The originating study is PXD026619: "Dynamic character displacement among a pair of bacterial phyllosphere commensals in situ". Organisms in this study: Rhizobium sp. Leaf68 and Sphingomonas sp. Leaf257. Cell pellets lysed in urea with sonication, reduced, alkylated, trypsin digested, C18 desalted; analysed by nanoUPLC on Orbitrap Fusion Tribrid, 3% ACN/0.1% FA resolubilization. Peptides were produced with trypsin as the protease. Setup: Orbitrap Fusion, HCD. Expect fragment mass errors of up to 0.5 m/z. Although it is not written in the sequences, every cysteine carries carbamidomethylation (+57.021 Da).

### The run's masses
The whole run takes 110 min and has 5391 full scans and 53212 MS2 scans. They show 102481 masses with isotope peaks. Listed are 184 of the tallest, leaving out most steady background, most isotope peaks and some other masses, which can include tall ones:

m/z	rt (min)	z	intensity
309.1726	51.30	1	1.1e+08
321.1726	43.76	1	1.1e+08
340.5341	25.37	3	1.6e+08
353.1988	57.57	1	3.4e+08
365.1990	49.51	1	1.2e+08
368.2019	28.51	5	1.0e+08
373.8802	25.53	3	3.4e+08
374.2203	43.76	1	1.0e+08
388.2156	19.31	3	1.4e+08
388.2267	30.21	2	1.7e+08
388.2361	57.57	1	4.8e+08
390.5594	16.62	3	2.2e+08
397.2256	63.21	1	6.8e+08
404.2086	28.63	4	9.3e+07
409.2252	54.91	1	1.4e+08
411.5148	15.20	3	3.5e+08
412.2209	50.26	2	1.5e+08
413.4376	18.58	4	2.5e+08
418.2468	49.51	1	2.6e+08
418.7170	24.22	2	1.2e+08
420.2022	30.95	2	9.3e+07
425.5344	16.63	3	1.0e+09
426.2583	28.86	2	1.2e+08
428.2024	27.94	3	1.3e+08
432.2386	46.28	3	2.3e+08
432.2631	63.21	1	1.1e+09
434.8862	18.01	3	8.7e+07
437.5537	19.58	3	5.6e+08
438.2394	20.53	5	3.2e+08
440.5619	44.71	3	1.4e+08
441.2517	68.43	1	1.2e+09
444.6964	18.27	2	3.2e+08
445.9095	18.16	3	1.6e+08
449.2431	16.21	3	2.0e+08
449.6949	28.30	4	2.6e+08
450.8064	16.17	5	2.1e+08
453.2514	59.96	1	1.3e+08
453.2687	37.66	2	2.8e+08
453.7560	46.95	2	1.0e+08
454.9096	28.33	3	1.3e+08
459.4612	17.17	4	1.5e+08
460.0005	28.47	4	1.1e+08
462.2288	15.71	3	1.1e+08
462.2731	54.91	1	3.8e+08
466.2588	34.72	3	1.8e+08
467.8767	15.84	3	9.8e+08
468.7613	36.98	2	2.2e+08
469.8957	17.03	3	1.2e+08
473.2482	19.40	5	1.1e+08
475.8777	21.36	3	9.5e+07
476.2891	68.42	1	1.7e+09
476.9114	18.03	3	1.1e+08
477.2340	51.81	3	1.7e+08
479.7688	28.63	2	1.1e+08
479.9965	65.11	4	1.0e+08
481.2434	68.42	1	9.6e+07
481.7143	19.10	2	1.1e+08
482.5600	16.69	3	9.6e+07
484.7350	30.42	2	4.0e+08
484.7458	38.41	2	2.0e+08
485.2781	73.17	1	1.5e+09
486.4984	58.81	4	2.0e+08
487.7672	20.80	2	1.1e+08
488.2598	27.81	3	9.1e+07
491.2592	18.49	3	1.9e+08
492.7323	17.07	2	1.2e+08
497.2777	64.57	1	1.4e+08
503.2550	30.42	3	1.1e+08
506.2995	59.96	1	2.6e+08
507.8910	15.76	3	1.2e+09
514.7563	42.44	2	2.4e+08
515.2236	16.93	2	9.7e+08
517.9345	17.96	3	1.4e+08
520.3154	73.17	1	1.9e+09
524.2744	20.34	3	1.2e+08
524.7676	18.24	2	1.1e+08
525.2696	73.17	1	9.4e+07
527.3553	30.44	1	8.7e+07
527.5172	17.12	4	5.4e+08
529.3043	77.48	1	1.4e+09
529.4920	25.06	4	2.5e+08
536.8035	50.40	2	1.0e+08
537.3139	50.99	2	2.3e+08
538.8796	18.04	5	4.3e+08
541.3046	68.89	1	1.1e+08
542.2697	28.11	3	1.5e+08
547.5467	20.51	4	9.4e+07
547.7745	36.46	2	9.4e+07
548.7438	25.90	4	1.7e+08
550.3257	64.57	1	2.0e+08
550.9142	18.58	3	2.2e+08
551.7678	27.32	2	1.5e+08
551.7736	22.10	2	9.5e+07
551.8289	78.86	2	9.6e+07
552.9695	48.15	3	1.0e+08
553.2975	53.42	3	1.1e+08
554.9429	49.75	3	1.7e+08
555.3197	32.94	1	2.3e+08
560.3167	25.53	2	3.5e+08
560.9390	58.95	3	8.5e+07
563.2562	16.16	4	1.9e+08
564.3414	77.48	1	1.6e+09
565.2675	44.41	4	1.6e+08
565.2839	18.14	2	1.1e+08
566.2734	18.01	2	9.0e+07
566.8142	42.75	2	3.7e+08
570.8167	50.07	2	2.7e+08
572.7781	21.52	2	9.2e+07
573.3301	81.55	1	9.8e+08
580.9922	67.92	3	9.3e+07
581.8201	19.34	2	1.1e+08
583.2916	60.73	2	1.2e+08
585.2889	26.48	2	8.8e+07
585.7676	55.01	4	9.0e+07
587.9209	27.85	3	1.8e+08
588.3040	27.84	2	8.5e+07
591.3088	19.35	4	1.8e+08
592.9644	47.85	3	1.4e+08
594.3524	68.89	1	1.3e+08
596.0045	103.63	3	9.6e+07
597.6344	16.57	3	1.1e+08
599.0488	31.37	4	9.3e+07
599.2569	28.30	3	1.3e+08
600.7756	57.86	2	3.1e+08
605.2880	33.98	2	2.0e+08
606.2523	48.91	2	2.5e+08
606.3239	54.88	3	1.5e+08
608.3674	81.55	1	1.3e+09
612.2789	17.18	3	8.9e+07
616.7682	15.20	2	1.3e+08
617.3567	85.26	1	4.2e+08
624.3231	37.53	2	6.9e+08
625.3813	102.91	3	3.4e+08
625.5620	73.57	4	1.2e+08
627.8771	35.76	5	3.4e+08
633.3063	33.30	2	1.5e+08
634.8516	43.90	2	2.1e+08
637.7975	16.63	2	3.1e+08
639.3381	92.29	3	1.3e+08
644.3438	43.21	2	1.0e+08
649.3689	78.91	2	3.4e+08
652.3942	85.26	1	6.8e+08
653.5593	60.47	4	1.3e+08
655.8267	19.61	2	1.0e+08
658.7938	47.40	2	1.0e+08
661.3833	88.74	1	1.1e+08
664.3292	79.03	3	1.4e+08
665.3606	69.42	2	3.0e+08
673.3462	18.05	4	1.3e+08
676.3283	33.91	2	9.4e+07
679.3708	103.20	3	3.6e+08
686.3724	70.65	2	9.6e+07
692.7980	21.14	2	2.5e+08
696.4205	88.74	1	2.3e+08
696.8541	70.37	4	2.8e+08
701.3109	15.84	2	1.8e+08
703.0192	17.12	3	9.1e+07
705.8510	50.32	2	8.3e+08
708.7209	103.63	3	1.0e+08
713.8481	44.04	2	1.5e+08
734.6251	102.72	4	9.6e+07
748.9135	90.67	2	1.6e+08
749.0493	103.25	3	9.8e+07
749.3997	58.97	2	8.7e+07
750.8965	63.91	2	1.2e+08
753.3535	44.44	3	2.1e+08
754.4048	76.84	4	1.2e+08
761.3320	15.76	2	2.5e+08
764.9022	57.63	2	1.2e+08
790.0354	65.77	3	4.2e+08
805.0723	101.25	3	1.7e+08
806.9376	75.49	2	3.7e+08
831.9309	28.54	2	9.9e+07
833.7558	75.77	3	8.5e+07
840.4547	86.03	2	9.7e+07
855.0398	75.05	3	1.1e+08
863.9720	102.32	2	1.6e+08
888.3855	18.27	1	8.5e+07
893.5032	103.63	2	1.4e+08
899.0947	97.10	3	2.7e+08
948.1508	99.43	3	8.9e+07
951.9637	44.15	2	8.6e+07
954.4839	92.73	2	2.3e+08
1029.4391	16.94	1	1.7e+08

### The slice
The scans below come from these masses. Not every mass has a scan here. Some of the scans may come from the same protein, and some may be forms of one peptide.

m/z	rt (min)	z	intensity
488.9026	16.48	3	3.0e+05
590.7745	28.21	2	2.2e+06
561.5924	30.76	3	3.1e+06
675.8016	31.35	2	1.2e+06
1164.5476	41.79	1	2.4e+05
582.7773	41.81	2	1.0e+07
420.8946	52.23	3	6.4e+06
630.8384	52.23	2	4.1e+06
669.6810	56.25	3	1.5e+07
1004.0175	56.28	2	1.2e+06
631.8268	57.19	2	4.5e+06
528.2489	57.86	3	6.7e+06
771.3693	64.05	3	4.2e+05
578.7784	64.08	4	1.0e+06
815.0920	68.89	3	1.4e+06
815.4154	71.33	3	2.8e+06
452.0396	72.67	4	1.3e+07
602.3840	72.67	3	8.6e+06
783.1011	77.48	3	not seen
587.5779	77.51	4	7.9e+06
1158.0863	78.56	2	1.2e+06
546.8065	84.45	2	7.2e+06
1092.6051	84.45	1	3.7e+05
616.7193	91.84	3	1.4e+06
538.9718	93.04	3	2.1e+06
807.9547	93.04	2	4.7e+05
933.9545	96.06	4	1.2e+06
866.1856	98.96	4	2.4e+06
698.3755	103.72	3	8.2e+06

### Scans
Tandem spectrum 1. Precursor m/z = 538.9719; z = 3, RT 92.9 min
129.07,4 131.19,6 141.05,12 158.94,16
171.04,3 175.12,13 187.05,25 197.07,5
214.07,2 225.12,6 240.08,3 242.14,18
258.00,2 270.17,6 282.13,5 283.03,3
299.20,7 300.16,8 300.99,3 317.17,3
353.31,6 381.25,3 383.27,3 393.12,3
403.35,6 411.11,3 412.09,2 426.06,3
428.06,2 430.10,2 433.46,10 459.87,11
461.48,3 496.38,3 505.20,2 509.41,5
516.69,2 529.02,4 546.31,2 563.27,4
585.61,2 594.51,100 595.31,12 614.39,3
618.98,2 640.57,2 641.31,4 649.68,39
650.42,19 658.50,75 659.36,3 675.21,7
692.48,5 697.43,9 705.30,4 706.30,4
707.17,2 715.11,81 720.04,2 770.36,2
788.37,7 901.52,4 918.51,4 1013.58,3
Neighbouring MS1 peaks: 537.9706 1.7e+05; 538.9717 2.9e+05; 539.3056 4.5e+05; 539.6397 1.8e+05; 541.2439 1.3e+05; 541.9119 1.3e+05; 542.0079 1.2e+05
Labelled peaks:
| m/z | ion |
|---|---|
| 175.12 | y1 +R |
| 563.27 | y4 +TMR |
| 692.48 | y5 +E |
| 918.51 | y7 +LI |
| 459.87 | y7^2 |
| 509.41 | y8^2 +V |
| 594.51 | y10^2 +LG |
| 658.50 | y11^2 +Q |
| 715.11 | y12^2 +L |
| 187.05 | b2 +GE |
| 300.16 | b3 +L |
| 697.43 | b7 |
| 546.31 | y4-NH3 |
| 788.37 | y6-NH3 |
| 901.52 | y7-NH3 |
| 433.46 | y11-H2O^3 |
| 158.94 | a2 |
Sequences that fit:
* GELQLGVLIETMRR (99%)

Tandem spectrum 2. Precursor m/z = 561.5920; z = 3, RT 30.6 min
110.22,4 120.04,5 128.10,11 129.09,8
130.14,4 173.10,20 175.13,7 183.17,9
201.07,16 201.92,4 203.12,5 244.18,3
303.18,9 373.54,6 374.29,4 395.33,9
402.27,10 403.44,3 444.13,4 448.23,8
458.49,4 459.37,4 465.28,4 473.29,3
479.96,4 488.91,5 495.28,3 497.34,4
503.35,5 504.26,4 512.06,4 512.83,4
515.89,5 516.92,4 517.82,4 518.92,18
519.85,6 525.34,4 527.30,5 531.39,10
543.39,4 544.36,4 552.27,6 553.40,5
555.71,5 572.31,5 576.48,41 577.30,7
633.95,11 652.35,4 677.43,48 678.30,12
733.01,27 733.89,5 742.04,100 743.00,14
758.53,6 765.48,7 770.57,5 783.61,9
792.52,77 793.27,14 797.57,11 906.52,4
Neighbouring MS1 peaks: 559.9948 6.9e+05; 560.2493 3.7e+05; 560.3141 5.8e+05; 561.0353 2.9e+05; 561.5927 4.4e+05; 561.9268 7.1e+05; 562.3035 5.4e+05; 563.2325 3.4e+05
Labelled peaks:
| m/z | ion |
|---|---|
| 175.13 | y1 +R |
| 303.18 | y3 +AG |
| 402.27 | y4 +V |
| 531.39 | y5 +E |
| 765.48 | y7 +SF |
| 518.92 | y9^2 +RD |
| 576.48 | y10^2 +D |
| 633.95 | y11^2 +D |
| 677.43 | y12^2 +S |
| 742.04 | y13^2 +E |
| 792.52 | y14^2 +T |
| 201.07 | b2 +VT |
| 503.35 | b9^2 |
| 733.01 | y13-H2O^2 |
| 783.61 | y14-H2O^2 |
| 183.17 | b2-H2O |
| 173.10 | a2 |
| 120.04 | F immonium |
| 403.44 | y4 13C |
Sequences that fit:
* VTESDDRDSFEVAGR (99%)

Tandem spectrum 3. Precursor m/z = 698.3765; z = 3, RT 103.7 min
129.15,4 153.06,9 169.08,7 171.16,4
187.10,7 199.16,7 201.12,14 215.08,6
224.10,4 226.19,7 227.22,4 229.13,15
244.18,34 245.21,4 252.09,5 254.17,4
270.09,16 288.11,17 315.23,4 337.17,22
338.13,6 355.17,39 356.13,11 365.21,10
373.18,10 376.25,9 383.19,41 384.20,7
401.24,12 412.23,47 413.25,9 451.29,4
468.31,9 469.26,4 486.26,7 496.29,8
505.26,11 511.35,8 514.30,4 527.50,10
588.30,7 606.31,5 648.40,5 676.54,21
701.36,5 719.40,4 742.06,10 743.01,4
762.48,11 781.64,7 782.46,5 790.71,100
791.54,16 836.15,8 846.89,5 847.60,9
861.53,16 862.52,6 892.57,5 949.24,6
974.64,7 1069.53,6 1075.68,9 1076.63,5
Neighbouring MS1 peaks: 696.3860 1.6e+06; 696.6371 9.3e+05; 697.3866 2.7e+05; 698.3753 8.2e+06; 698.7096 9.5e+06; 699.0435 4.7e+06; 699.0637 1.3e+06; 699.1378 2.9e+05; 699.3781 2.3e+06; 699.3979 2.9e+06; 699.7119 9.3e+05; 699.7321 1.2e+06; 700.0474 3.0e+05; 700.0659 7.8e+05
Labelled peaks:
| m/z | ion |
|---|---|
| 244.18 | y2 +PK |
| 315.23 | y3 +A |
| 412.23 | y4 +P |
| 511.35 | y5 +V |
| 648.40 | y6 +H |
| 762.48 | y7 +N |
| 861.53 | y8 +V |
| 974.64 | y9 +I |
| 1075.68 | y10 +T |
| 676.54 | y12^2 +FE |
| 742.06 | y13^2 +M |
| 790.71 | y14^2 +P |
| 527.50 | y14^3 |
| 846.89 | y15^2 +I |
| 187.10 | b2 +EG |
| 288.11 | b3 +T |
| 401.24 | b4 +L |
| 201.12 | b4^2 |
| 514.30 | b5 +I |
| 129.15 | y1-H2O |
| 226.19 | y2-H2O |
| 169.08 | b2-H2O |
| 270.09 | b3-H2O |
| 383.19 | b4-H2O |
| 496.29 | b5-H2O |
| 384.20 | b4-H2O 13C |
| 413.25 | y4 13C |
| 862.52 | y8 13C |
| 1076.63 | y10 13C |
Sequences that fit:
* EGTLIPMFETIVNHVPAPK (99%)

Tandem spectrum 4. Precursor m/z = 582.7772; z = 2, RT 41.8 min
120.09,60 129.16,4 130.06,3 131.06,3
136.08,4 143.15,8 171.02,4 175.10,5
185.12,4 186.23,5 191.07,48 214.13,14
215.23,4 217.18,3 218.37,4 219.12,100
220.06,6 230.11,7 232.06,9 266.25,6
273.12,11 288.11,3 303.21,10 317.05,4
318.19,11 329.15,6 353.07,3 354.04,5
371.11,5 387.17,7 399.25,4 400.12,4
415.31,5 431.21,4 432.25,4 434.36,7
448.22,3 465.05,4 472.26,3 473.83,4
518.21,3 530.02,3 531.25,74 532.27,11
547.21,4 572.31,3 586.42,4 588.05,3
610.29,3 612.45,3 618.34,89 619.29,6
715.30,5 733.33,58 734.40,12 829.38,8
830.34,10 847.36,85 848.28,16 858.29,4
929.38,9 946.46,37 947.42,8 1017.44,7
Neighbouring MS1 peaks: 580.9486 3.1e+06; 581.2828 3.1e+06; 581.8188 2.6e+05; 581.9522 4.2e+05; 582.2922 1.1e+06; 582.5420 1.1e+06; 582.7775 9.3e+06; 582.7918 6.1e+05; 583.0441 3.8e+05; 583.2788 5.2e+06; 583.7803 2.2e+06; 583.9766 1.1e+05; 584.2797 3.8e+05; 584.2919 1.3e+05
Labelled peaks:
| m/z | ion |
|---|---|
| 175.10 | y1 +R |
| 232.06 | y2 +G |
| 303.21 | y3 +A |
| 434.36 | y4 +M |
| 531.25 | y5 +P |
| 266.25 | y5^2 |
| 618.34 | y6 +S |
| 733.33 | y7 +D |
| 847.36 | y8 +N |
| 946.46 | y9 +V |
| 473.83 | y9^2 |
| 1017.44 | y10 +A |
| 219.12 | b2 +FA |
| 318.19 | b3 +V |
| 432.25 | b4 +N |
| 547.21 | b5 +D |
| 214.13 | y2-H2O |
| 715.30 | y7-H2O |
| 829.38 | y8-H2O |
| 830.34 | y8-NH3 |
| 929.38 | y9-NH3 |
| 191.07 | a2 |
| 532.27 | y5 13C |
| 619.29 | y6 13C |
| 734.40 | y7 13C |
| 848.28 | y8 13C |
| 947.42 | y9 13C |
Sequences that fit:
* FAVNDSPMAGR (99%)

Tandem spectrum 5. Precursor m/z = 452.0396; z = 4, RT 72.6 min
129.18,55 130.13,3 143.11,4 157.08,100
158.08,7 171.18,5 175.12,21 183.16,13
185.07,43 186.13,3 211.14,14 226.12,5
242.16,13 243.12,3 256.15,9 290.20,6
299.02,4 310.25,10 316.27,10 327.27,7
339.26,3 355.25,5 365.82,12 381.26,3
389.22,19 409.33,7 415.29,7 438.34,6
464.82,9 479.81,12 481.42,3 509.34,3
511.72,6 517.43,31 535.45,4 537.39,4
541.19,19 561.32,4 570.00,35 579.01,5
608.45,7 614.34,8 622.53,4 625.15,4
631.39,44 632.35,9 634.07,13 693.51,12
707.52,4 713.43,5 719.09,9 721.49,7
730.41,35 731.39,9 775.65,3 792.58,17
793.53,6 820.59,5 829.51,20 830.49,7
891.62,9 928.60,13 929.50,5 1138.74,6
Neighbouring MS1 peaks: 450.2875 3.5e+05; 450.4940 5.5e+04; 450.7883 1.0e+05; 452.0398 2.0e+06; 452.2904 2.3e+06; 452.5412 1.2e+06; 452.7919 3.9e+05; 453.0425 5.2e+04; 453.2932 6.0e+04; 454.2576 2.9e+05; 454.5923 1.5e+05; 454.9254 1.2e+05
Labelled peaks:
| m/z | ion |
|---|---|
| 175.12 | y1 +R |
| 290.20 | y2 +D |
| 389.22 | y3 +V |
| 631.39 | y5 +NK |
| 316.27 | y5^2 |
| 730.41 | y6 +V |
| 365.82 | y6^2 |
| 829.51 | y7 +V |
| 415.29 | y7^2 |
| 928.60 | y8 +V |
| 464.82 | y8^2 |
| 310.25 | y8^3 |
| 1138.74 | y10 +PI |
| 570.00 | y10^2 |
| 634.07 | y11^2 +K |
| 719.09 | y13^2 +GL |
| 775.65 | y14^2 +L |
| 541.19 | y15^3 +A |
| 185.07 | b2 +AL |
| 256.15 | b3 +A |
| 614.34 | y5-NH3 |
| 713.43 | y6-NH3 |
| 157.08 | y1-H2O or a2 |
| 479.81 | b10-H2O^2 or y13^3 |
| 517.43 | y4 or y14^3 |
| 632.35 | y5 13C |
| 731.39 | y6 13C |
| 830.49 | y7 13C |
| 929.50 | y8 13C |
Sequences that fit:
* ALALGLKPIVVVNKVDR (99%)

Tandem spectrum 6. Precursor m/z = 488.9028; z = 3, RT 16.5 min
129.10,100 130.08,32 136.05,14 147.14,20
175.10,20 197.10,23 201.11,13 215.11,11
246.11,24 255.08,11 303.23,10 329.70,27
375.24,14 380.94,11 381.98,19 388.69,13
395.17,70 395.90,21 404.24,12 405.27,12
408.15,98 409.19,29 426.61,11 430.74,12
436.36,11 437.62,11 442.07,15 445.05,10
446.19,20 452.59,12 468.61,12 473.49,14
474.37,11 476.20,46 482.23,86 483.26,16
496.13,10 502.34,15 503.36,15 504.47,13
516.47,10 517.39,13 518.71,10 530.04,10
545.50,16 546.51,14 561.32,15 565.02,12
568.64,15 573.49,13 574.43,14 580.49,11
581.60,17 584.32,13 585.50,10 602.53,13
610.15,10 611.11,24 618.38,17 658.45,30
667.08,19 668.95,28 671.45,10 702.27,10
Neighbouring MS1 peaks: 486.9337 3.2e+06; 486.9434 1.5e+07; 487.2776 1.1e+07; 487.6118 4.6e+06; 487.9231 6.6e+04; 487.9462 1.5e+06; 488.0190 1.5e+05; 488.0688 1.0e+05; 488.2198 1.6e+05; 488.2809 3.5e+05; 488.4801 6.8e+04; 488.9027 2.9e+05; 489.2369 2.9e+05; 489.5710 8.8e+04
Labelled peaks:
| m/z | ion |
|---|---|
| 147.14 | y1 +K |
| 502.34 | y6 |
| 658.45 | y7 +R |
| 395.17 | y8^2 +M |
| 668.95 | y13^2 |
| 561.32 | b5 |
| 404.24 | b7^2 +DM |
| 482.23 | b8^2 +R |
| 574.43 | b10^2 +PS |
| 129.10 | y1-H2O |
Sequences that fit:
* KAEMTDMRPSGGGK (99%)

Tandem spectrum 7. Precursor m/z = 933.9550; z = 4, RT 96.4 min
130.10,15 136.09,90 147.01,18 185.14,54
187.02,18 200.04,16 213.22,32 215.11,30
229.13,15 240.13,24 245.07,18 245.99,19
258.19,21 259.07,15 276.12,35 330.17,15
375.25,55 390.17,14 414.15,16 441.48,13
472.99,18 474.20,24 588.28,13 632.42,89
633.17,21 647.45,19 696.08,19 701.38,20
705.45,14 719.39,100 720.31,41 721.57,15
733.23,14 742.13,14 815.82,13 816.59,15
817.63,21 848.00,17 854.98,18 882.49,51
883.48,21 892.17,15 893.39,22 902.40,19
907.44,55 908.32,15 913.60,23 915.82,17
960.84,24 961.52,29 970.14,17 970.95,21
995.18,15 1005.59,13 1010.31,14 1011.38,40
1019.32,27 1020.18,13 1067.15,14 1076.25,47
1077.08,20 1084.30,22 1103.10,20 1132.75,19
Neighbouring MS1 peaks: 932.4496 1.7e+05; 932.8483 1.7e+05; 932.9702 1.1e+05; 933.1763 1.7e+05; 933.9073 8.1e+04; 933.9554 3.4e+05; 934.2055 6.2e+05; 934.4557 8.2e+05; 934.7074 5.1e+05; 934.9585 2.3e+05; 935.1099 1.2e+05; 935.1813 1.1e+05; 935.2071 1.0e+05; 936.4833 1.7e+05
Labelled peaks:
| m/z | ion |
|---|---|
| 147.01 | y1 +K |
| 276.12 | y2 +E |
| 375.25 | y3 +V |
| 474.20 | y4 +V |
| 632.42 | y6 +GT |
| 719.39 | y7 +S |
| 882.49 | y8 +Y |
| 1011.38 | y9 +E |
| 213.22 | b2 +VL |
| 854.98 | b15^2 |
| 970.14 | b17^2 +ET |
| 1076.25 | b19^2 +VI |
| 1132.75 | b20^2 +I |
| 130.10 | y1-NH3 |
| 258.19 | y2-H2O |
| 701.38 | y7-H2O |
| 1067.15 | b19-H2O^2 |
| 185.14 | a2 |
| 136.09 | Y immonium |
| 720.31 | y7 13C |
| 883.48 | y8 13C |
Sequences that fit:
* VLFGEDEDGKKTEPYETVIIDVDEEYSGTVVEK (90%)

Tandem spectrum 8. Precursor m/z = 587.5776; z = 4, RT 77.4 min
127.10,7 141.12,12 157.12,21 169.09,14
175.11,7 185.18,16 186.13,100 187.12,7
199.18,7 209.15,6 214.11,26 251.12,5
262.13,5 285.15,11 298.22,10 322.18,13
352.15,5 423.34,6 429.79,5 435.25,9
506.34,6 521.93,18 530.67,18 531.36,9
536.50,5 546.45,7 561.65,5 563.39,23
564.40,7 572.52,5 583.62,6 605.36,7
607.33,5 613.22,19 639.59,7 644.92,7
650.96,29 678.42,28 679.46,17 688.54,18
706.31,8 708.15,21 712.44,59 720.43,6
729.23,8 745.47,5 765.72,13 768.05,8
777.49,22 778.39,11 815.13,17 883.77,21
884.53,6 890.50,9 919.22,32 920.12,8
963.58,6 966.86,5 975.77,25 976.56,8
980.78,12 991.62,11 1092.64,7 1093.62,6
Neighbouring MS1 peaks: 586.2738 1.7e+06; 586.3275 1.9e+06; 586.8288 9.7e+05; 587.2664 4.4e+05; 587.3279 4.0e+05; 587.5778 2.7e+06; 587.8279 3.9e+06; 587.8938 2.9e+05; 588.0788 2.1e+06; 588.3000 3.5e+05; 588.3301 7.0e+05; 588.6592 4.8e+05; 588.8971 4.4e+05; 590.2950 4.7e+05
Labelled peaks:
| m/z | ion |
|---|---|
| 175.11 | y1 +R |
| 322.18 | y2 +F |
| 435.25 | y3 +L |
| 563.39 | y4 +Q |
| 678.42 | y5 +D |
| 777.49 | y6 +V |
| 890.50 | y7 +L |
| 991.62 | y8 +T |
| 1092.64 | y9 +T |
| 639.59 | y11^2 +GK |
| 708.15 | y12^2 +H |
| 765.72 | y13^2 +D |
| 815.13 | y14^2 +V |
| 883.77 | y15^2 +H |
| 919.22 | y16^2 +A |
| 613.22 | y16^3 |
| 975.77 | y17^2 +I |
| 650.96 | y17^3 |
| 688.54 | y18^3 +I |
| 712.44 | y19^3 +A |
| 214.11 | b2 +NV |
| 285.15 | b3 +A |
| 157.12 | y1-H2O |
| 720.43 | b14-H2O^2 |
| 186.13 | a2 |
| 778.39 | y6 13C |
| 1093.62 | y9 13C |
Sequences that fit:
* NVAIIAHVDHGKTTLVDQLFR (99%)

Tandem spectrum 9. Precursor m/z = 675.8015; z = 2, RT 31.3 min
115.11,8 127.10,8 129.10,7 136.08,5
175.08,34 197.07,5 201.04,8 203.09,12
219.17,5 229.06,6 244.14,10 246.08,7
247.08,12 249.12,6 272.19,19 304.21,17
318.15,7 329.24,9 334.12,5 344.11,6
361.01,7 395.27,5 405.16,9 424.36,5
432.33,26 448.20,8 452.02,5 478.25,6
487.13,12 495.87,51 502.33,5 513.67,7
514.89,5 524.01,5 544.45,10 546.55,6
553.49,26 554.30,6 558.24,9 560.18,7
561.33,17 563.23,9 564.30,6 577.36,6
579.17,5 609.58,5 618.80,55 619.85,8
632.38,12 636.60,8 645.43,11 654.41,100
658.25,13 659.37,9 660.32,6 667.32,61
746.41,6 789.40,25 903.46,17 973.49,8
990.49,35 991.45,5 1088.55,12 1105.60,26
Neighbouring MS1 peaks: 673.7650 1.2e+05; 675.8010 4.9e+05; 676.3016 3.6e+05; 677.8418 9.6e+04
Labelled peaks:
| m/z | ion |
|---|---|
| 175.08 | y1 +R |
| 304.21 | y2 +E |
| 432.33 | y3 +K |
| 561.33 | y4 +E |
| 789.40 | y6 +DL |
| 395.27 | y6^2 |
| 903.46 | y7 +N |
| 990.49 | y8 +S |
| 495.87 | y8^2 |
| 1105.60 | y9 +D |
| 553.49 | y9^2 |
| 618.80 | y10^2 +M |
| 115.11 | b1 +[Carbamyl]-A |
| 246.08 | b2 +M |
| 361.01 | b3 +D |
| 448.20 | b4 +S |
| 973.49 | y8-NH3 |
| 1088.55 | y9-NH3 |
| 229.06 | b2-NH3 |
| 344.11 | b3-NH3 |
| 991.45 | y8 13C |
Sequences that fit:
* [Carbamyl]-AMDSNDLEKER (80%)

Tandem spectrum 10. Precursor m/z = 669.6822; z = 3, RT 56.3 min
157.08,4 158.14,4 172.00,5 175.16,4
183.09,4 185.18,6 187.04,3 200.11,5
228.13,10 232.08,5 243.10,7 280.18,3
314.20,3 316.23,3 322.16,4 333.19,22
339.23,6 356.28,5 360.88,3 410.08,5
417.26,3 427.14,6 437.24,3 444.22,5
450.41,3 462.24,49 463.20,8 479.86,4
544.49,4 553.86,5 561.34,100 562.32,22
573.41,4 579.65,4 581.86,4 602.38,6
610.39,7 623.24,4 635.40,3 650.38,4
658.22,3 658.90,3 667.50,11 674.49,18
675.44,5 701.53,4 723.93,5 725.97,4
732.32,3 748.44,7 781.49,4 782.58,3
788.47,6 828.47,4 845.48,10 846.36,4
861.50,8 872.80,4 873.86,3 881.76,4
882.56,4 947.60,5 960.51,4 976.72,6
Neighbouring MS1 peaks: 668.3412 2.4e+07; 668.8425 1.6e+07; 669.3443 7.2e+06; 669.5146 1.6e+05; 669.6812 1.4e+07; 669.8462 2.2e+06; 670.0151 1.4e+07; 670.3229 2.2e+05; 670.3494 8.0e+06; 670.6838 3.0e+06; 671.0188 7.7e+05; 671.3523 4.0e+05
Labelled peaks:
| m/z | ion |
|---|---|
| 175.16 | y1 +R |
| 232.08 | y2 +G |
| 333.19 | y3 +T |
| 462.24 | y4 +E |
| 561.34 | y5 +V |
| 674.49 | y6 +I |
| 788.47 | y7 +N |
| 845.48 | y8 +G |
| 960.51 | y9 +D |
| 947.60 | y18^2 |
| 228.13 | b2 +LN |
| 356.28 | b3 +Q |
| 748.44 | b7 |
| 861.50 | b8 +L |
| 581.86 | b11^2 +DAD |
| 610.39 | b12^2 +G |
| 667.50 | b13^2 +N |
| 723.93 | b14^2 +I |
| 157.08 | y1-H2O |
| 316.23 | y3-NH3 |
| 444.22 | y4-H2O |
| 828.47 | y8-NH3 |
| 463.20 | y4 13C |
| 562.32 | y5 13C |
| 675.44 | y6 13C |
| 846.36 | y8 13C |
Sequences that fit:
* LNQAIHALDADGNIVETGR (99%)

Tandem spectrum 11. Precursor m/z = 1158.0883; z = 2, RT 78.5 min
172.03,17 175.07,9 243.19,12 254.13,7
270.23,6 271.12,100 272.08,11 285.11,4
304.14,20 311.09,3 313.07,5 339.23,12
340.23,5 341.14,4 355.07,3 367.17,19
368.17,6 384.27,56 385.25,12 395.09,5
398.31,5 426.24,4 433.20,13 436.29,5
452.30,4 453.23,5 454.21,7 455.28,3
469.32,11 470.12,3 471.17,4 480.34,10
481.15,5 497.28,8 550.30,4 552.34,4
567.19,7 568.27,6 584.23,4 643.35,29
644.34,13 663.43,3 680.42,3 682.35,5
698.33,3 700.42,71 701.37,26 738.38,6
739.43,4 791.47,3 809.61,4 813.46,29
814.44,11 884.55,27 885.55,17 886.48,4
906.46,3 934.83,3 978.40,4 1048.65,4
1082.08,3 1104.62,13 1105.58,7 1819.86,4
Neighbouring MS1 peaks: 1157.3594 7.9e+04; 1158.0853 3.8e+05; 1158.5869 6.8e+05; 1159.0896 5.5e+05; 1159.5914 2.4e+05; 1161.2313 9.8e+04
Labelled peaks:
| m/z | ion |
|---|---|
| 175.07 | y1 +R |
| 304.14 | y2 +E |
| 433.20 | y3 +E |
| 643.35 | y5 +PL |
| 700.42 | y6 +G |
| 813.46 | y7 +L |
| 884.55 | y8 +A |
| 1104.62 | y10 +GY |
| 172.03 | b2 +NG |
| 271.12 | b3 +V |
| 384.27 | b4 +L |
| 497.28 | b5 +I |
| 584.23 | b6 +S |
| 698.33 | b7 +N |
| 682.35 | y6-H2O |
| 254.13 | b3-NH3 |
| 367.17 | b4-NH3 |
| 480.34 | b5-NH3 |
| 567.19 | b6-NH3 |
| 680.42 | b7-H2O |
| 738.38 | b8-NH3 |
| 243.19 | a3 |
| 469.32 | a5 |
| 368.17 | b4-NH3 13C |
| 385.25 | b4 13C |
| 644.34 | y5 13C |
| 701.37 | y6 13C |
| 814.44 | y7 13C |
| 885.55 | y8 13C |
| 1105.58 | y10 13C |
Sequences that fit:
* NGVLISNGAGEAQGYALGPLEER (99%)

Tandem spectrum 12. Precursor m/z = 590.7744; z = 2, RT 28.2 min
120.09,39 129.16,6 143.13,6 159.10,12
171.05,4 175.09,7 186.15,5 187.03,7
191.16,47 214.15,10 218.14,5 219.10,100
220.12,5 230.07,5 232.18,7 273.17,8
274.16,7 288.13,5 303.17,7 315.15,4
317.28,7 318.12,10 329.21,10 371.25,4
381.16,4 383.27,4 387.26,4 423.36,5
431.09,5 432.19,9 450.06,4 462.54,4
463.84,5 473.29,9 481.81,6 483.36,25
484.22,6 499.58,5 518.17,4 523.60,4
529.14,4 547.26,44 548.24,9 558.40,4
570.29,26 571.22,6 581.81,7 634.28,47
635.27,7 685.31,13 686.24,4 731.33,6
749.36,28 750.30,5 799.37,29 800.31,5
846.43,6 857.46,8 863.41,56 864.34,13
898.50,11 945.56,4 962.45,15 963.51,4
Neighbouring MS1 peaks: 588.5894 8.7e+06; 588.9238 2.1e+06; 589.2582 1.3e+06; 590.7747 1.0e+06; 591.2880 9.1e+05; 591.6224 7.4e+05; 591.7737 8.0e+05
Against scan 4, the neutral mass is about 15.99 Da heavier. The peaks in common include scan 4's b2, b3, y1, y2 and y3. Shifted by that mass: scan 4's y4 to 450.06, y5 to 547.26, y6 to 634.28, y7 to 749.36, y8 to 863.41.
Labelled peaks:
| m/z | ion |
|---|---|
| 175.09 | y1 +R |
| 232.18 | y2 +G |
| 303.17 | y3 +A |
| 450.06 | y4 +M[Oxidation] |
| 547.26 | y5 +P |
| 634.28 | y6 +S |
| 749.36 | y7 +D |
| 863.41 | y8 +N |
| 962.45 | y9 +V |
| 481.81 | y9^2 |
| 219.10 | b2 +FA |
| 318.12 | b3 +V |
| 214.15 | y2-H2O |
| 846.43 | y8-NH3 |
| 191.16 | a2 |
| 581.81 | precursor-H2O^2 |
| 548.24 | y5 13C |
| 635.27 | y6 13C |
| 750.30 | y7 13C |
| 864.34 | y8 13C |
| 963.51 | y9 13C |
Sequences that fit:
* FAVNDSPM[Oxidation]AGR (99%)

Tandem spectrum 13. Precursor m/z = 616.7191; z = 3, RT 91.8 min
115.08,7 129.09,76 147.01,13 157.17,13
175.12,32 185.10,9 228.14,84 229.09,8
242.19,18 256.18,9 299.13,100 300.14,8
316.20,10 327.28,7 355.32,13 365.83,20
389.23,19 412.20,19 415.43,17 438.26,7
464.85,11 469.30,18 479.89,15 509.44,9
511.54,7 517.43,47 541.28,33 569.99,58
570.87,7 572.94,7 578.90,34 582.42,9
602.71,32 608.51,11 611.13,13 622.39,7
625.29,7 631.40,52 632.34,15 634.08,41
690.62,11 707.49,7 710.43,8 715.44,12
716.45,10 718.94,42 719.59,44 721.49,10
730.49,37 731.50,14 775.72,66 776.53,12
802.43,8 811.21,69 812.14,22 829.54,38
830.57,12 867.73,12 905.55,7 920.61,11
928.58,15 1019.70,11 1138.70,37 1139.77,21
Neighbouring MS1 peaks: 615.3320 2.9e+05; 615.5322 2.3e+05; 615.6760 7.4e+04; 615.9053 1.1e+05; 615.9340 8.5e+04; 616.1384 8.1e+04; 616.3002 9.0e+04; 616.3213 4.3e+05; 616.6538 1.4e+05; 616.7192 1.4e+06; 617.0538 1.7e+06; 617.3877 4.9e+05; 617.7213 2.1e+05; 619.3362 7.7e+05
Against scan 5, this peptide measures about 43.01 Da heavier. The peaks in common include scan 5's y8, y8^2, y10, y10^2, y11^2, y13^2, y14^2 and y15^3. Shifted by that mass: that scan's b2 to 228.14, b3 to 299.13.
Labelled peaks:
| m/z | ion |
|---|---|
| 175.12 | y1 +R |
| 389.23 | y3 +VD |
| 631.40 | y5 +NK |
| 316.20 | y5^2 |
| 365.83 | y6^2 +V |
| 829.54 | y7 +V |
| 415.43 | y7^2 |
| 928.58 | y8 +V |
| 464.85 | y8^2 |
| 1138.70 | y10 +PI |
| 569.99 | y10^2 |
| 634.08 | y11^2 +K |
| 690.62 | y12^2 +L |
| 718.94 | y13^2 +G |
| 479.89 | y13^3 |
| 775.72 | y14^2 +L |
| 811.21 | y15^2 +A |
| 541.28 | y15^3 |
| 867.73 | y16^2 +L |
| 578.90 | y16^3 |
| 115.08 | b1 +[Carbamyl]-A |
| 228.14 | b2 +L |
| 299.13 | b3 +A |
| 412.20 | b4 +L |
| 469.30 | b5 +G |
| 582.42 | b6 +L |
| 710.43 | b7 +K |
| 920.61 | b9 +PI |
| 1019.70 | b10 +V |
| 157.17 | y1-H2O |
| 721.49 | b14-H2O^2 |
| 517.43 | y4 or y14^3 |
| 730.49 | y6 or b14^2 |
| 632.34 | y5 13C |
| 830.57 | y7 13C |
| 1139.77 | y10 13C |
Sequences that fit:
* [Carbamyl]-ALALGLKPIVVVNKVDR (85%)

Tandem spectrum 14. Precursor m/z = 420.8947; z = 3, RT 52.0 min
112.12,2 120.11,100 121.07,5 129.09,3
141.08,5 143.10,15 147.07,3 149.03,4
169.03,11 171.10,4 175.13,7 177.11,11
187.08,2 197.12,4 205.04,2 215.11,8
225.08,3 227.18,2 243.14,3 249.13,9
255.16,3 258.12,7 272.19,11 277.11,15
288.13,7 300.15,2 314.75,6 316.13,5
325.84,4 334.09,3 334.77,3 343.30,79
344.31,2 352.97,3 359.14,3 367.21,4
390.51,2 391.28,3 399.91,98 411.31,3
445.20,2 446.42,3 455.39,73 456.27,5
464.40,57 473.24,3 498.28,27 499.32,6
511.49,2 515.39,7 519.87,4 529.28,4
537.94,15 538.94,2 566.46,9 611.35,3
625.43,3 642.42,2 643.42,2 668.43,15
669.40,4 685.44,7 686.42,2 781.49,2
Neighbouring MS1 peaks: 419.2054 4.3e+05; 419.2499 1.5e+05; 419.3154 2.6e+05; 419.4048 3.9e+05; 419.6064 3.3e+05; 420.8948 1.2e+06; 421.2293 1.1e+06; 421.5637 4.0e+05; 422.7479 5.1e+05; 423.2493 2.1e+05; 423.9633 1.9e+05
Labelled peaks:
| m/z | ion |
|---|---|
| 175.13 | y1 +R |
| 272.19 | y2 +P |
| 515.39 | y4 +SR |
| 314.75 | y5^2 +I |
| 685.44 | y6 +G |
| 343.30 | y6^2 |
| 399.91 | y7^2 +L |
| 464.40 | y8^2 +E |
| 537.94 | y9^2 +F |
| 566.46 | y10^2 +G |
| 187.08 | b2 +EG |
| 334.09 | b3 +F |
| 498.28 | y4-NH3 |
| 668.43 | y6-NH3 |
| 455.39 | y8-H2O^2 |
| 169.03 | b2-H2O |
| 445.20 | b4-H2O |
| 120.11 | F immonium |
| 499.32 | y4-NH3 13C |
| 669.40 | y6-NH3 13C |
| 686.42 | y6 13C |
Sequences that fit:
* EGFELGISRPR (99%)

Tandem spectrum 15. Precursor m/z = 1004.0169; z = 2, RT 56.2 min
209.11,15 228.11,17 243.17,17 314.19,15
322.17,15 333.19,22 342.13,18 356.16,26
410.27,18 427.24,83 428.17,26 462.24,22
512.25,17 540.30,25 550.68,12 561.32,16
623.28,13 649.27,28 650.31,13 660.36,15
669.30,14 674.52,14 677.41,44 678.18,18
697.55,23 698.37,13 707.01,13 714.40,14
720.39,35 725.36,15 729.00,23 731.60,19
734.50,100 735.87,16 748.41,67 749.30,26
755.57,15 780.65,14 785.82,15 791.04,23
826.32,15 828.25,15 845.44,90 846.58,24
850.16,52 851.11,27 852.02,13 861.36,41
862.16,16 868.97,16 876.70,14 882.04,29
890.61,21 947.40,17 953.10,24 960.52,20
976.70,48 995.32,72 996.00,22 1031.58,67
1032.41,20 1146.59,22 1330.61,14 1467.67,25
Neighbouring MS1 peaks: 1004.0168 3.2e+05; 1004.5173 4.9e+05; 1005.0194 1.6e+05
The same neutral mass as scan 10, in a different charge state and at about the same time. The peaks in common include that scan's b8, y3, y4, y5, y6, y8, y9 and y18^2.
Labelled peaks:
| m/z | ion |
|---|---|
| 333.19 | y3 +TGR |
| 462.24 | y4 +E |
| 561.32 | y5 +V |
| 674.52 | y6 +I |
| 845.44 | y8 +GN |
| 960.52 | y9 +D |
| 1031.58 | y10 +A |
| 1146.59 | y11 +D |
| 1330.61 | y13 +AL |
| 1467.67 | y14 +H |
| 734.50 | y14^2 |
| 791.04 | y15^2 +I |
| 890.61 | y17^2 +QA |
| 947.40 | y18^2 +N |
| 228.11 | b2 +LN |
| 356.16 | b3 +Q |
| 427.24 | b4 +A |
| 540.30 | b5 +I |
| 677.41 | b6 +H |
| 748.41 | b7 +A |
| 861.36 | b8 +L |
| 976.70 | b9 +D |
| 410.27 | b4-NH3 |
| 660.36 | b6-NH3 |
| 512.25 | a5 |
| 720.39 | a7 |
| 995.32 | precursor-H2O^2 |
| 428.17 | b4 13C |
| 749.30 | b7 13C |
| 846.58 | y8 13C |
| 862.16 | b8 13C |
| 1032.41 | y10 13C |
Sequences that fit:
* LNQAIHALDADGNIVETGR (99%)

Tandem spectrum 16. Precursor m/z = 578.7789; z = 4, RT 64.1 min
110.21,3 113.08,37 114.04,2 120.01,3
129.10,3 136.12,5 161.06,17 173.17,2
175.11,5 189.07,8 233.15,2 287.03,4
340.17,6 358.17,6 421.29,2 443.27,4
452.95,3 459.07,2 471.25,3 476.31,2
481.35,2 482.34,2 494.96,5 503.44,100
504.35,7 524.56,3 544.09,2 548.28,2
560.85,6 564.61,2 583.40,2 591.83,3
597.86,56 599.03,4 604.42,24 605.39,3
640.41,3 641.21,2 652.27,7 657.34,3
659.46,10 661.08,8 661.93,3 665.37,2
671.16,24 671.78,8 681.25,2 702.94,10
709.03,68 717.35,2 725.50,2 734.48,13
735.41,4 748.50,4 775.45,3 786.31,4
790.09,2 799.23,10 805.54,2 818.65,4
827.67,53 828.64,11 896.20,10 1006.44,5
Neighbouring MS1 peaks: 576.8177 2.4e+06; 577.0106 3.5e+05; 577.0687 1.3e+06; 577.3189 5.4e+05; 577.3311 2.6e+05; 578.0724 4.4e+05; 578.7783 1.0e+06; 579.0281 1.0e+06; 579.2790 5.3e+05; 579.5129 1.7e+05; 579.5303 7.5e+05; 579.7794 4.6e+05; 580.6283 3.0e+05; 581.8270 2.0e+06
Labelled peaks:
| m/z | ion |
|---|---|
| 175.11 | y1 +R |
| 748.50 | y7 |
| 503.44 | y9^2 +TR |
| 560.85 | y10^2 +D |
| 604.42 | y11^2 +S |
| 661.08 | y12^2 +L |
| 734.48 | y13^2 +F |
| 799.23 | y14^2 +E |
| 827.67 | y15^2 +G |
| 896.20 | y16^2 +H |
| 597.86 | y16^3 |
| 671.16 | y18^3 +GY |
| 709.03 | y19^3 +I |
| 189.07 | b2 +GM |
| 659.46 | b6 |
| 702.94 | y19-H2O^3 |
| 161.06 | a2 |
| 110.21 | H immonium |
| 120.01 | F immonium |
| 136.12 | Y immonium |
Sequences that fit:
* GMIGYHGEFLSDTRGTGIMNR (99%)

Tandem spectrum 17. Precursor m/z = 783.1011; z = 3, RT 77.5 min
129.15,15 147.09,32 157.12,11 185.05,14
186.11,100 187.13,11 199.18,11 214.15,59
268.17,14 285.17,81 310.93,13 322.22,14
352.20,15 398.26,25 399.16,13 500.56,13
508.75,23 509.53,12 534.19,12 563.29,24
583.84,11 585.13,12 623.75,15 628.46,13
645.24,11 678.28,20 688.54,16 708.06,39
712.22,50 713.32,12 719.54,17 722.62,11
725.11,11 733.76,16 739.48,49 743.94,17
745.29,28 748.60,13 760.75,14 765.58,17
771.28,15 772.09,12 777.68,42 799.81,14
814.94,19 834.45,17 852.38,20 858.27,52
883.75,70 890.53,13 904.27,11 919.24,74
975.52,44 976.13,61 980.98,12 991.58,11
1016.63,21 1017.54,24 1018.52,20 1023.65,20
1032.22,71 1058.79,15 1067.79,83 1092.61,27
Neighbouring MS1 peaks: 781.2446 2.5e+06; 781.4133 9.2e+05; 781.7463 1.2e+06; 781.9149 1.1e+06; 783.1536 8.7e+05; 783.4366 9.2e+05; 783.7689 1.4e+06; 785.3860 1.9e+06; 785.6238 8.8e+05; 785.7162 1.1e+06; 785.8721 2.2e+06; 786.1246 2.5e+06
The same neutral mass as scan 8, in a different charge state and at about the same time. Recurring here: that scan's y9, y12^2, y13^2, y14^2, y15^2, y16^2, y17^2 and y19^3.
Labelled peaks:
| m/z | ion |
|---|---|
| 322.22 | y2 +FR |
| 563.29 | y4 +QL |
| 678.28 | y5 +D |
| 890.53 | y7 +LV |
| 991.58 | y8 +T |
| 1092.61 | y9 +T |
| 708.06 | y12^2 +HGK |
| 765.58 | y13^2 +D |
| 814.94 | y14^2 +V |
| 883.75 | y15^2 +H |
| 919.24 | y16^2 +A |
| 975.52 | y17^2 +I |
| 1032.22 | y18^2 +I |
| 1067.79 | y19^2 +A |
| 712.22 | y19^3 |
| 214.15 | b2 +NV |
| 285.17 | b3 +A |
| 398.26 | b4 +I |
| 628.46 | b12^2 |
| 157.12 | y1-H2O |
| 1058.79 | y19-H2O^2 |
| 268.17 | b3-NH3 |
| 186.11 | a2 |
Sequences that fit:
* NVAIIAHVDHGKTTLVDQLFR (99%)

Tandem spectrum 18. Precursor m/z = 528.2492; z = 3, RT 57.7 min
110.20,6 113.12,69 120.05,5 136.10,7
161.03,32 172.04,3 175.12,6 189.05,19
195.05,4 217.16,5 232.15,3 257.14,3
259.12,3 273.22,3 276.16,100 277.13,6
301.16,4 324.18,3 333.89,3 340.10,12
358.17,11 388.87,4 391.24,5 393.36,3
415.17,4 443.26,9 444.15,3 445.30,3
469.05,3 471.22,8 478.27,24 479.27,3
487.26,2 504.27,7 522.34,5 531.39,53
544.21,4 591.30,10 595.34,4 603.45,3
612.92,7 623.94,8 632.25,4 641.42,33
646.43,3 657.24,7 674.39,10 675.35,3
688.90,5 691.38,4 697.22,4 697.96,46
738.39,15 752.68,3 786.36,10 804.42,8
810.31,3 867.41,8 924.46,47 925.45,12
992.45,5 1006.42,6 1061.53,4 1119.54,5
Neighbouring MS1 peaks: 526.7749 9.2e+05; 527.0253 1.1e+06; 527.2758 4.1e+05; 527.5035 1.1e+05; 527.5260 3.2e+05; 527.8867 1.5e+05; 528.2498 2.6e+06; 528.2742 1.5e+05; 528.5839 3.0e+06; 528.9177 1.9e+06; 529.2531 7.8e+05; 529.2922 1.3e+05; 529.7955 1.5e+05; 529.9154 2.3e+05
Compared with scan 16, this peptide measures about 729.36 Da lighter. The peaks in common include scan 16's b2 and y1. Moved by the same mass, divided by the ion's charge: that scan's y16^2 to 531.39 (y9^2 here).
Labelled peaks:
| m/z | ion |
|---|---|
| 175.12 | y1 +R |
| 276.16 | y2 +T |
| 391.24 | y3 +D |
| 478.27 | y4 +S |
| 591.30 | y5 +L |
| 738.39 | y6 +F |
| 867.41 | y7 +E |
| 924.46 | y8 +G |
| 1061.53 | y9 +H |
| 531.39 | y9^2 |
| 612.92 | y10^2 +Y |
| 641.42 | y11^2 +G |
| 697.96 | y12^2 +I |
| 189.05 | b2 +GM |
| 992.45 | b9 |
| 259.12 | y2-NH3 |
| 504.27 | b5-H2O |
| 161.03 | a2 |
| 110.20 | H immonium |
| 120.05 | F immonium |
| 136.10 | Y immonium |
| 479.27 | y4 13C |
| 925.45 | y8 13C |
Sequences that fit:
* GMIGYHGEFLSDTR (99%)

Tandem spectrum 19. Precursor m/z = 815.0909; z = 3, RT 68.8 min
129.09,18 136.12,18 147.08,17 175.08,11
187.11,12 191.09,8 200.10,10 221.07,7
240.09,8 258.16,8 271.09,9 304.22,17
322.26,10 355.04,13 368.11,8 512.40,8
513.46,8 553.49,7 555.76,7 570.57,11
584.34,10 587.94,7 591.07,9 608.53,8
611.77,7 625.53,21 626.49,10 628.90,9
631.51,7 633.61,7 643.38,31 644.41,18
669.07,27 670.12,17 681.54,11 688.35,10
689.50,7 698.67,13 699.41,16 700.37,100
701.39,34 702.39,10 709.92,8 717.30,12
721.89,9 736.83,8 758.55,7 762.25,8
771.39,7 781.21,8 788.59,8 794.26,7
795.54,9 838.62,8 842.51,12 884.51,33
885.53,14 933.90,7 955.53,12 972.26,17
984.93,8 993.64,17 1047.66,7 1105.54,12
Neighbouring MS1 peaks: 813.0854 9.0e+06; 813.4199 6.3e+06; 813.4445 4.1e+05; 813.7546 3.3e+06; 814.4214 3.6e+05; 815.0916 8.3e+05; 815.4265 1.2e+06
Against scan 11, the neutral mass is about 128.09 Da heavier. Recurring here: that scan's y1, y2, y5, y6 and y8. Shifted by that mass: scan 11's b4 to 512.40 (b5 here), b5 to 625.53 (b6 here).
Labelled peaks:
| m/z | ion |
|---|---|
| 175.08 | y1 +R |
| 304.22 | y2 +E |
| 643.38 | y5 +PLE |
| 322.26 | y5^2 |
| 700.37 | y6 +G |
| 884.51 | y8 +AL |
| 1047.66 | y9 +Y |
| 717.30 | y13^2 |
| 781.21 | y15^2 +AG |
| 200.10 | b4^2 |
| 512.40 | b5 +L |
| 625.53 | b6 +I |
| 795.54 | y7-H2O |
| 993.64 | b11-H2O |
| 771.39 | b16-H2O^2 |
| 136.12 | Y immonium |
| 626.49 | b6 13C |
| 701.39 | y6 13C |
| 885.53 | y8 13C |
Sequences that fit:
* KNGVLISNGAGEAQGYALGPLEER (99%)

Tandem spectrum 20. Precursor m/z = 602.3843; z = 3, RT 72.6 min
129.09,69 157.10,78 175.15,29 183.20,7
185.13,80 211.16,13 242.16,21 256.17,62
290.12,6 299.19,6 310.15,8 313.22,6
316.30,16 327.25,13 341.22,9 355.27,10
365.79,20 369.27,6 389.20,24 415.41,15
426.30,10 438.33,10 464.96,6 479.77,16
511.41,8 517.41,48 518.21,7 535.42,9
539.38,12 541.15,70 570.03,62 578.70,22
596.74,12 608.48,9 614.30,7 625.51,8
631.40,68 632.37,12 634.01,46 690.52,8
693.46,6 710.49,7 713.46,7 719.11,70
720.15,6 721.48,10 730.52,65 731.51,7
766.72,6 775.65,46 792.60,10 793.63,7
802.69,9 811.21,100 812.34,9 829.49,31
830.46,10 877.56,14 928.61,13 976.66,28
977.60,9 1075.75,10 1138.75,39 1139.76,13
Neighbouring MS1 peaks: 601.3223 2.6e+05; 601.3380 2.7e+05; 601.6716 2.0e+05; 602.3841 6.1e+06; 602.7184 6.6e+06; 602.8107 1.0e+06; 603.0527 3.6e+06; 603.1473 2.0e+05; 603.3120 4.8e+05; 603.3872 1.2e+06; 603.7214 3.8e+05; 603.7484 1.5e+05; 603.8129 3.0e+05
The same neutral mass as scan 5, at another charge and at about the same time. Shared peaks include that scan's y8^2, y8^3, y10, y10^2, y11^2, y13^2, y14^2 and y15^3.
Labelled peaks:
| m/z | ion |
|---|---|
| 175.15 | y1 +R |
| 290.12 | y2 +D |
| 389.20 | y3 +V |
| 517.41 | y4 +K |
| 631.40 | y5 +N |
| 316.30 | y5^2 |
| 730.52 | y6 +V |
| 365.79 | y6^2 |
| 829.49 | y7 +V |
| 415.41 | y7^2 |
| 928.61 | y8 +V |
| 464.96 | y8^2 |
| 310.15 | y8^3 |
| 1138.75 | y10 +PI |
| 570.03 | y10^2 |
| 634.01 | y11^2 +K |
| 690.52 | y12^2 +L |
| 719.11 | y13^2 +G |
| 775.65 | y14^2 +L |
| 811.21 | y15^2 +A |
| 541.15 | y15^3 |
| 185.13 | b2 +AL |
| 256.17 | b3 +A |
| 369.27 | b4 +L |
| 426.30 | b5 +G |
| 539.38 | b6 +L |
| 877.56 | b9 +KPI |
| 976.66 | b10 +V |
| 1075.75 | b11 +V |
| 614.30 | y5-NH3 |
| 713.46 | y6-NH3 |
| 766.72 | y14-H2O^2 |
| 341.22 | a4 |
| 157.10 | a2 or y1-H2O |
| 479.77 | y13^3 or b10-H2O^2 |
| 596.74 | precursor-H2O^3 |
| 518.21 | y4 13C |
| 632.37 | y5 13C |
| 731.51 | y6 13C |
| 830.46 | y7 13C |
| 977.60 | b10 13C |
| 1139.76 | y10 13C |
Sequences that fit:
* ALALGLKPIVVVNKVDR (99%)

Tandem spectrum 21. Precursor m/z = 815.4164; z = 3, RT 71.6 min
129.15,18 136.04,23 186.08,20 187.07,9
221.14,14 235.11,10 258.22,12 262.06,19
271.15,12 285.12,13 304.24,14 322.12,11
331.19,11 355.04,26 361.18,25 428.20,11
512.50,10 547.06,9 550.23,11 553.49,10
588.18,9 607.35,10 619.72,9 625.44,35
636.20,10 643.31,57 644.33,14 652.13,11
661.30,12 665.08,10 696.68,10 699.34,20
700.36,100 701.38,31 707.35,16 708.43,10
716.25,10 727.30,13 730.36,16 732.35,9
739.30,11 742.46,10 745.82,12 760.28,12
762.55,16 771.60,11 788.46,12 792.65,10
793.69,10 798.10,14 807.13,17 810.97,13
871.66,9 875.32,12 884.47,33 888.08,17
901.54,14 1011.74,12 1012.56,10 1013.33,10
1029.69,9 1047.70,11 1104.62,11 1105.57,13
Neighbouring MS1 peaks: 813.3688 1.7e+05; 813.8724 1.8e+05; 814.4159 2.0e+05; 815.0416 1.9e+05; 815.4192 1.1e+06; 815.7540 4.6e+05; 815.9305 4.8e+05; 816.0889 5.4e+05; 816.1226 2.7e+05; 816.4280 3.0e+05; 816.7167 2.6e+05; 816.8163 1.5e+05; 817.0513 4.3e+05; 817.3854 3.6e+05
Relative to scan 19, this peptide measures about 0.98 Da heavier. Shared peaks include scan 19's b6, y2, y5, y5^2 and y6.
Labelled peaks:
| m/z | ion |
|---|---|
| 304.24 | y2 +ER |
| 643.31 | y5 +PLE |
| 322.12 | y5^2 |
| 700.36 | y6 +G |
| 1104.62 | y10 |
| 745.82 | y14^2 |
| 625.44 | b6 |
| 699.34 | b15^2 |
| 884.47 | y8 or b9 |
| 901.54 | b19^2 or y18-H2O^2 |
| 136.04 | Y immonium |
| 644.33 | y5 13C |
| 701.38 | y6 13C |
Sequences that fit:
* KNGVLISN[Deamidated]GAGEAQGYALGPLEER (70%)

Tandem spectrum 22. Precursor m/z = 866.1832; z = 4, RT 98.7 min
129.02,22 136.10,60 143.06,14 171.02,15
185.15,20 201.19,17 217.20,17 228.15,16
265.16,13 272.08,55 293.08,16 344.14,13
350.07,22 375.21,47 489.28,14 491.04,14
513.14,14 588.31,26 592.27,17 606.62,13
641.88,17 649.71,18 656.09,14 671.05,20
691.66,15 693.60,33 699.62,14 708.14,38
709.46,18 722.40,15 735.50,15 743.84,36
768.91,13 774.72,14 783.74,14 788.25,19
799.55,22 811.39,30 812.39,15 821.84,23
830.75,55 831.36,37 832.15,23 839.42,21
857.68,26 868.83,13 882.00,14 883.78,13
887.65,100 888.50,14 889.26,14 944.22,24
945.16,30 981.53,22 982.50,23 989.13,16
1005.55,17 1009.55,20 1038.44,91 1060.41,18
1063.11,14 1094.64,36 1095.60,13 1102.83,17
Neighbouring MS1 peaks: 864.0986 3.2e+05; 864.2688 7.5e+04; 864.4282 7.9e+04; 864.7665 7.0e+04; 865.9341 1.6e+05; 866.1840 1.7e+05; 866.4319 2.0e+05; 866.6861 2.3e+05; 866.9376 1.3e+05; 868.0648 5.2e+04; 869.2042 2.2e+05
Labelled peaks:
| m/z | ion |
|---|---|
| 375.21 | y3 +PMK |
| 489.28 | y4 +N |
| 588.31 | y5 +V |
| 1060.41 | y9 |
| 831.36 | y15^2 |
| 887.65 | y16^2 +I |
| 1038.44 | y19^2 +GMI |
| 981.53 | b10 |
| 1094.64 | b11 +L |
| 722.40 | b14^2 +YEG |
| 143.06 | a2 or b3^2 |
| 136.10 | Y immonium |
| 1095.60 | b11 13C |
Sequences that fit:
* GILFVGHGEALYEGMIIGEN[Deamidated]AKTDDLEVNPMK (70%)
* GILFVGHGEALYEGMIIGENAKTDDLEVNPMK as its M+1 isotope (15%)

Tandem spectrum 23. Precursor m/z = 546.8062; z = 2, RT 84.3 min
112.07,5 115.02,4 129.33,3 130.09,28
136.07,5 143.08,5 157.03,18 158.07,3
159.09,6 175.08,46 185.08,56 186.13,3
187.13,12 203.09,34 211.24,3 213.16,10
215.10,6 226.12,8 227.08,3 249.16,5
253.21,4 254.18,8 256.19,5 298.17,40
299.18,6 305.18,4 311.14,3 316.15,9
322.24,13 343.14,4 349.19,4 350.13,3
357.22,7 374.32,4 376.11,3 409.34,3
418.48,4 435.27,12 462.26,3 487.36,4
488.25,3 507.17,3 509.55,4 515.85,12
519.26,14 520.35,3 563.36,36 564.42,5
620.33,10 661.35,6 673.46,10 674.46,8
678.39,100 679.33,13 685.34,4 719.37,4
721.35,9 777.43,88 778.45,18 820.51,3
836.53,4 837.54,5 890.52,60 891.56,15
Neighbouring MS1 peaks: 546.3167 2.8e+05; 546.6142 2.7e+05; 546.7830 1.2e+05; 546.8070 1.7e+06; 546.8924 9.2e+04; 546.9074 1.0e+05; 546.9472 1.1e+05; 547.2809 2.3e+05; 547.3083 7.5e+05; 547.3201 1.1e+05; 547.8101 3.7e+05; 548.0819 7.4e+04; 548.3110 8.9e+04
Against scan 8, the neutral mass is about 1254.68 Da lighter. Shared peaks include that scan's y2, y3, y4, y5, y6 and y7.
Labelled peaks:
| m/z | ion |
|---|---|
| 322.24 | y2 +FR |
| 435.27 | y3 +L |
| 563.36 | y4 +Q |
| 678.39 | y5 +D |
| 777.43 | y6 +V |
| 890.52 | y7 +L |
| 203.09 | b2 +TT |
| 316.15 | b3 +L |
| 157.03 | y1-H2O |
| 305.18 | y2-NH3 |
| 661.35 | y5-NH3 |
| 185.08 | b2-H2O |
| 298.17 | b3-H2O |
| 175.08 | y1 or a2 |
| 564.42 | y4 13C |
| 679.33 | y5 13C |
| 778.45 | y6 13C |
| 891.56 | y7 13C |
Sequences that fit:
* TTLVDQLFR (99%)

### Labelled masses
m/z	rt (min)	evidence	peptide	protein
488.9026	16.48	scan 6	KAEMTDMRPSGGGK	typA
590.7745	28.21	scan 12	FAVNDSPM[Oxidation]AGR	typA
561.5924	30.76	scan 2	VTESDDRDSFEVAGR	typA
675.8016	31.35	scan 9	[Carbamyl]-AMDSNDLEKER (uncertain)	typA, if the peptide is right
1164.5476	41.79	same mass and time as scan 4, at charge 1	FAVNDSPMAGR	typA
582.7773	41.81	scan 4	FAVNDSPMAGR	typA
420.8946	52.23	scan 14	EGFELGISRPR	typA
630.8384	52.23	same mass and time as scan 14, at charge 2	EGFELGISRPR	typA
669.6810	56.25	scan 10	LNQAIHALDADGNIVETGR	typA
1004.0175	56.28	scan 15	LNQAIHALDADGNIVETGR	typA
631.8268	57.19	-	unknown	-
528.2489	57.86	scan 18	GMIGYHGEFLSDTR	typA
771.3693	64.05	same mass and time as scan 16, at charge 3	GMIGYHGEFLSDTRGTGIMNR	typA
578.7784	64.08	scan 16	GMIGYHGEFLSDTRGTGIMNR	typA
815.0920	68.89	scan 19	KNGVLISNGAGEAQGYALGPLEER	typA
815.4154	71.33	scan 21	KNGVLISN[Deamidated]GAGEAQGYALGPLEER (uncertain)	typA, if the peptide is right
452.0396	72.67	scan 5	ALALGLKPIVVVNKVDR	typA
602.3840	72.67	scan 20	ALALGLKPIVVVNKVDR	typA
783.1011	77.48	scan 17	NVAIIAHVDHGKTTLVDQLFR	typA
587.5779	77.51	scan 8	NVAIIAHVDHGKTTLVDQLFR	typA
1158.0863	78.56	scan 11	NGVLISNGAGEAQGYALGPLEER	typA
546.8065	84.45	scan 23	TTLVDQLFR	typA
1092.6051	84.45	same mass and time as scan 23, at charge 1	TTLVDQLFR	typA
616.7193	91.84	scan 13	[Carbamyl]-ALALGLKPIVVVNKVDR	typA
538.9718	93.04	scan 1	GELQLGVLIETMRR	typA
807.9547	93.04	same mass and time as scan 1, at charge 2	GELQLGVLIETMRR	typA
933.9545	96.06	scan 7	VLFGEDEDGKKTEPYETVIIDVDEEYSGTVVEK	typA
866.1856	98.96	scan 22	GILFVGHGEALYEGMIIGEN[Deamidated]AKTDDLEVNPMK (uncertain)	typA
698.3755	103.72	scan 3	EGTLIPMFETIVNHVPAPK	typA

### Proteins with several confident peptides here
- Scans 1, 2, 3, 4, 5, 6, 7, 8, 10, 11, 12, 13, 14, 15, 16, 17, 18, 19, 20, 22 and 23: 16 peptides of Large ribosomal subunit assembly factor BipA (typA, A0A147HUT3, Sphingomonas sanguinis). These scans cover residues 5-25, 120-136, 184-202, 238-256, 317-327, 353-425, 430-443, 454-474 and 490-545 of its 613 residues. Scans 9 and 21 may belong here too.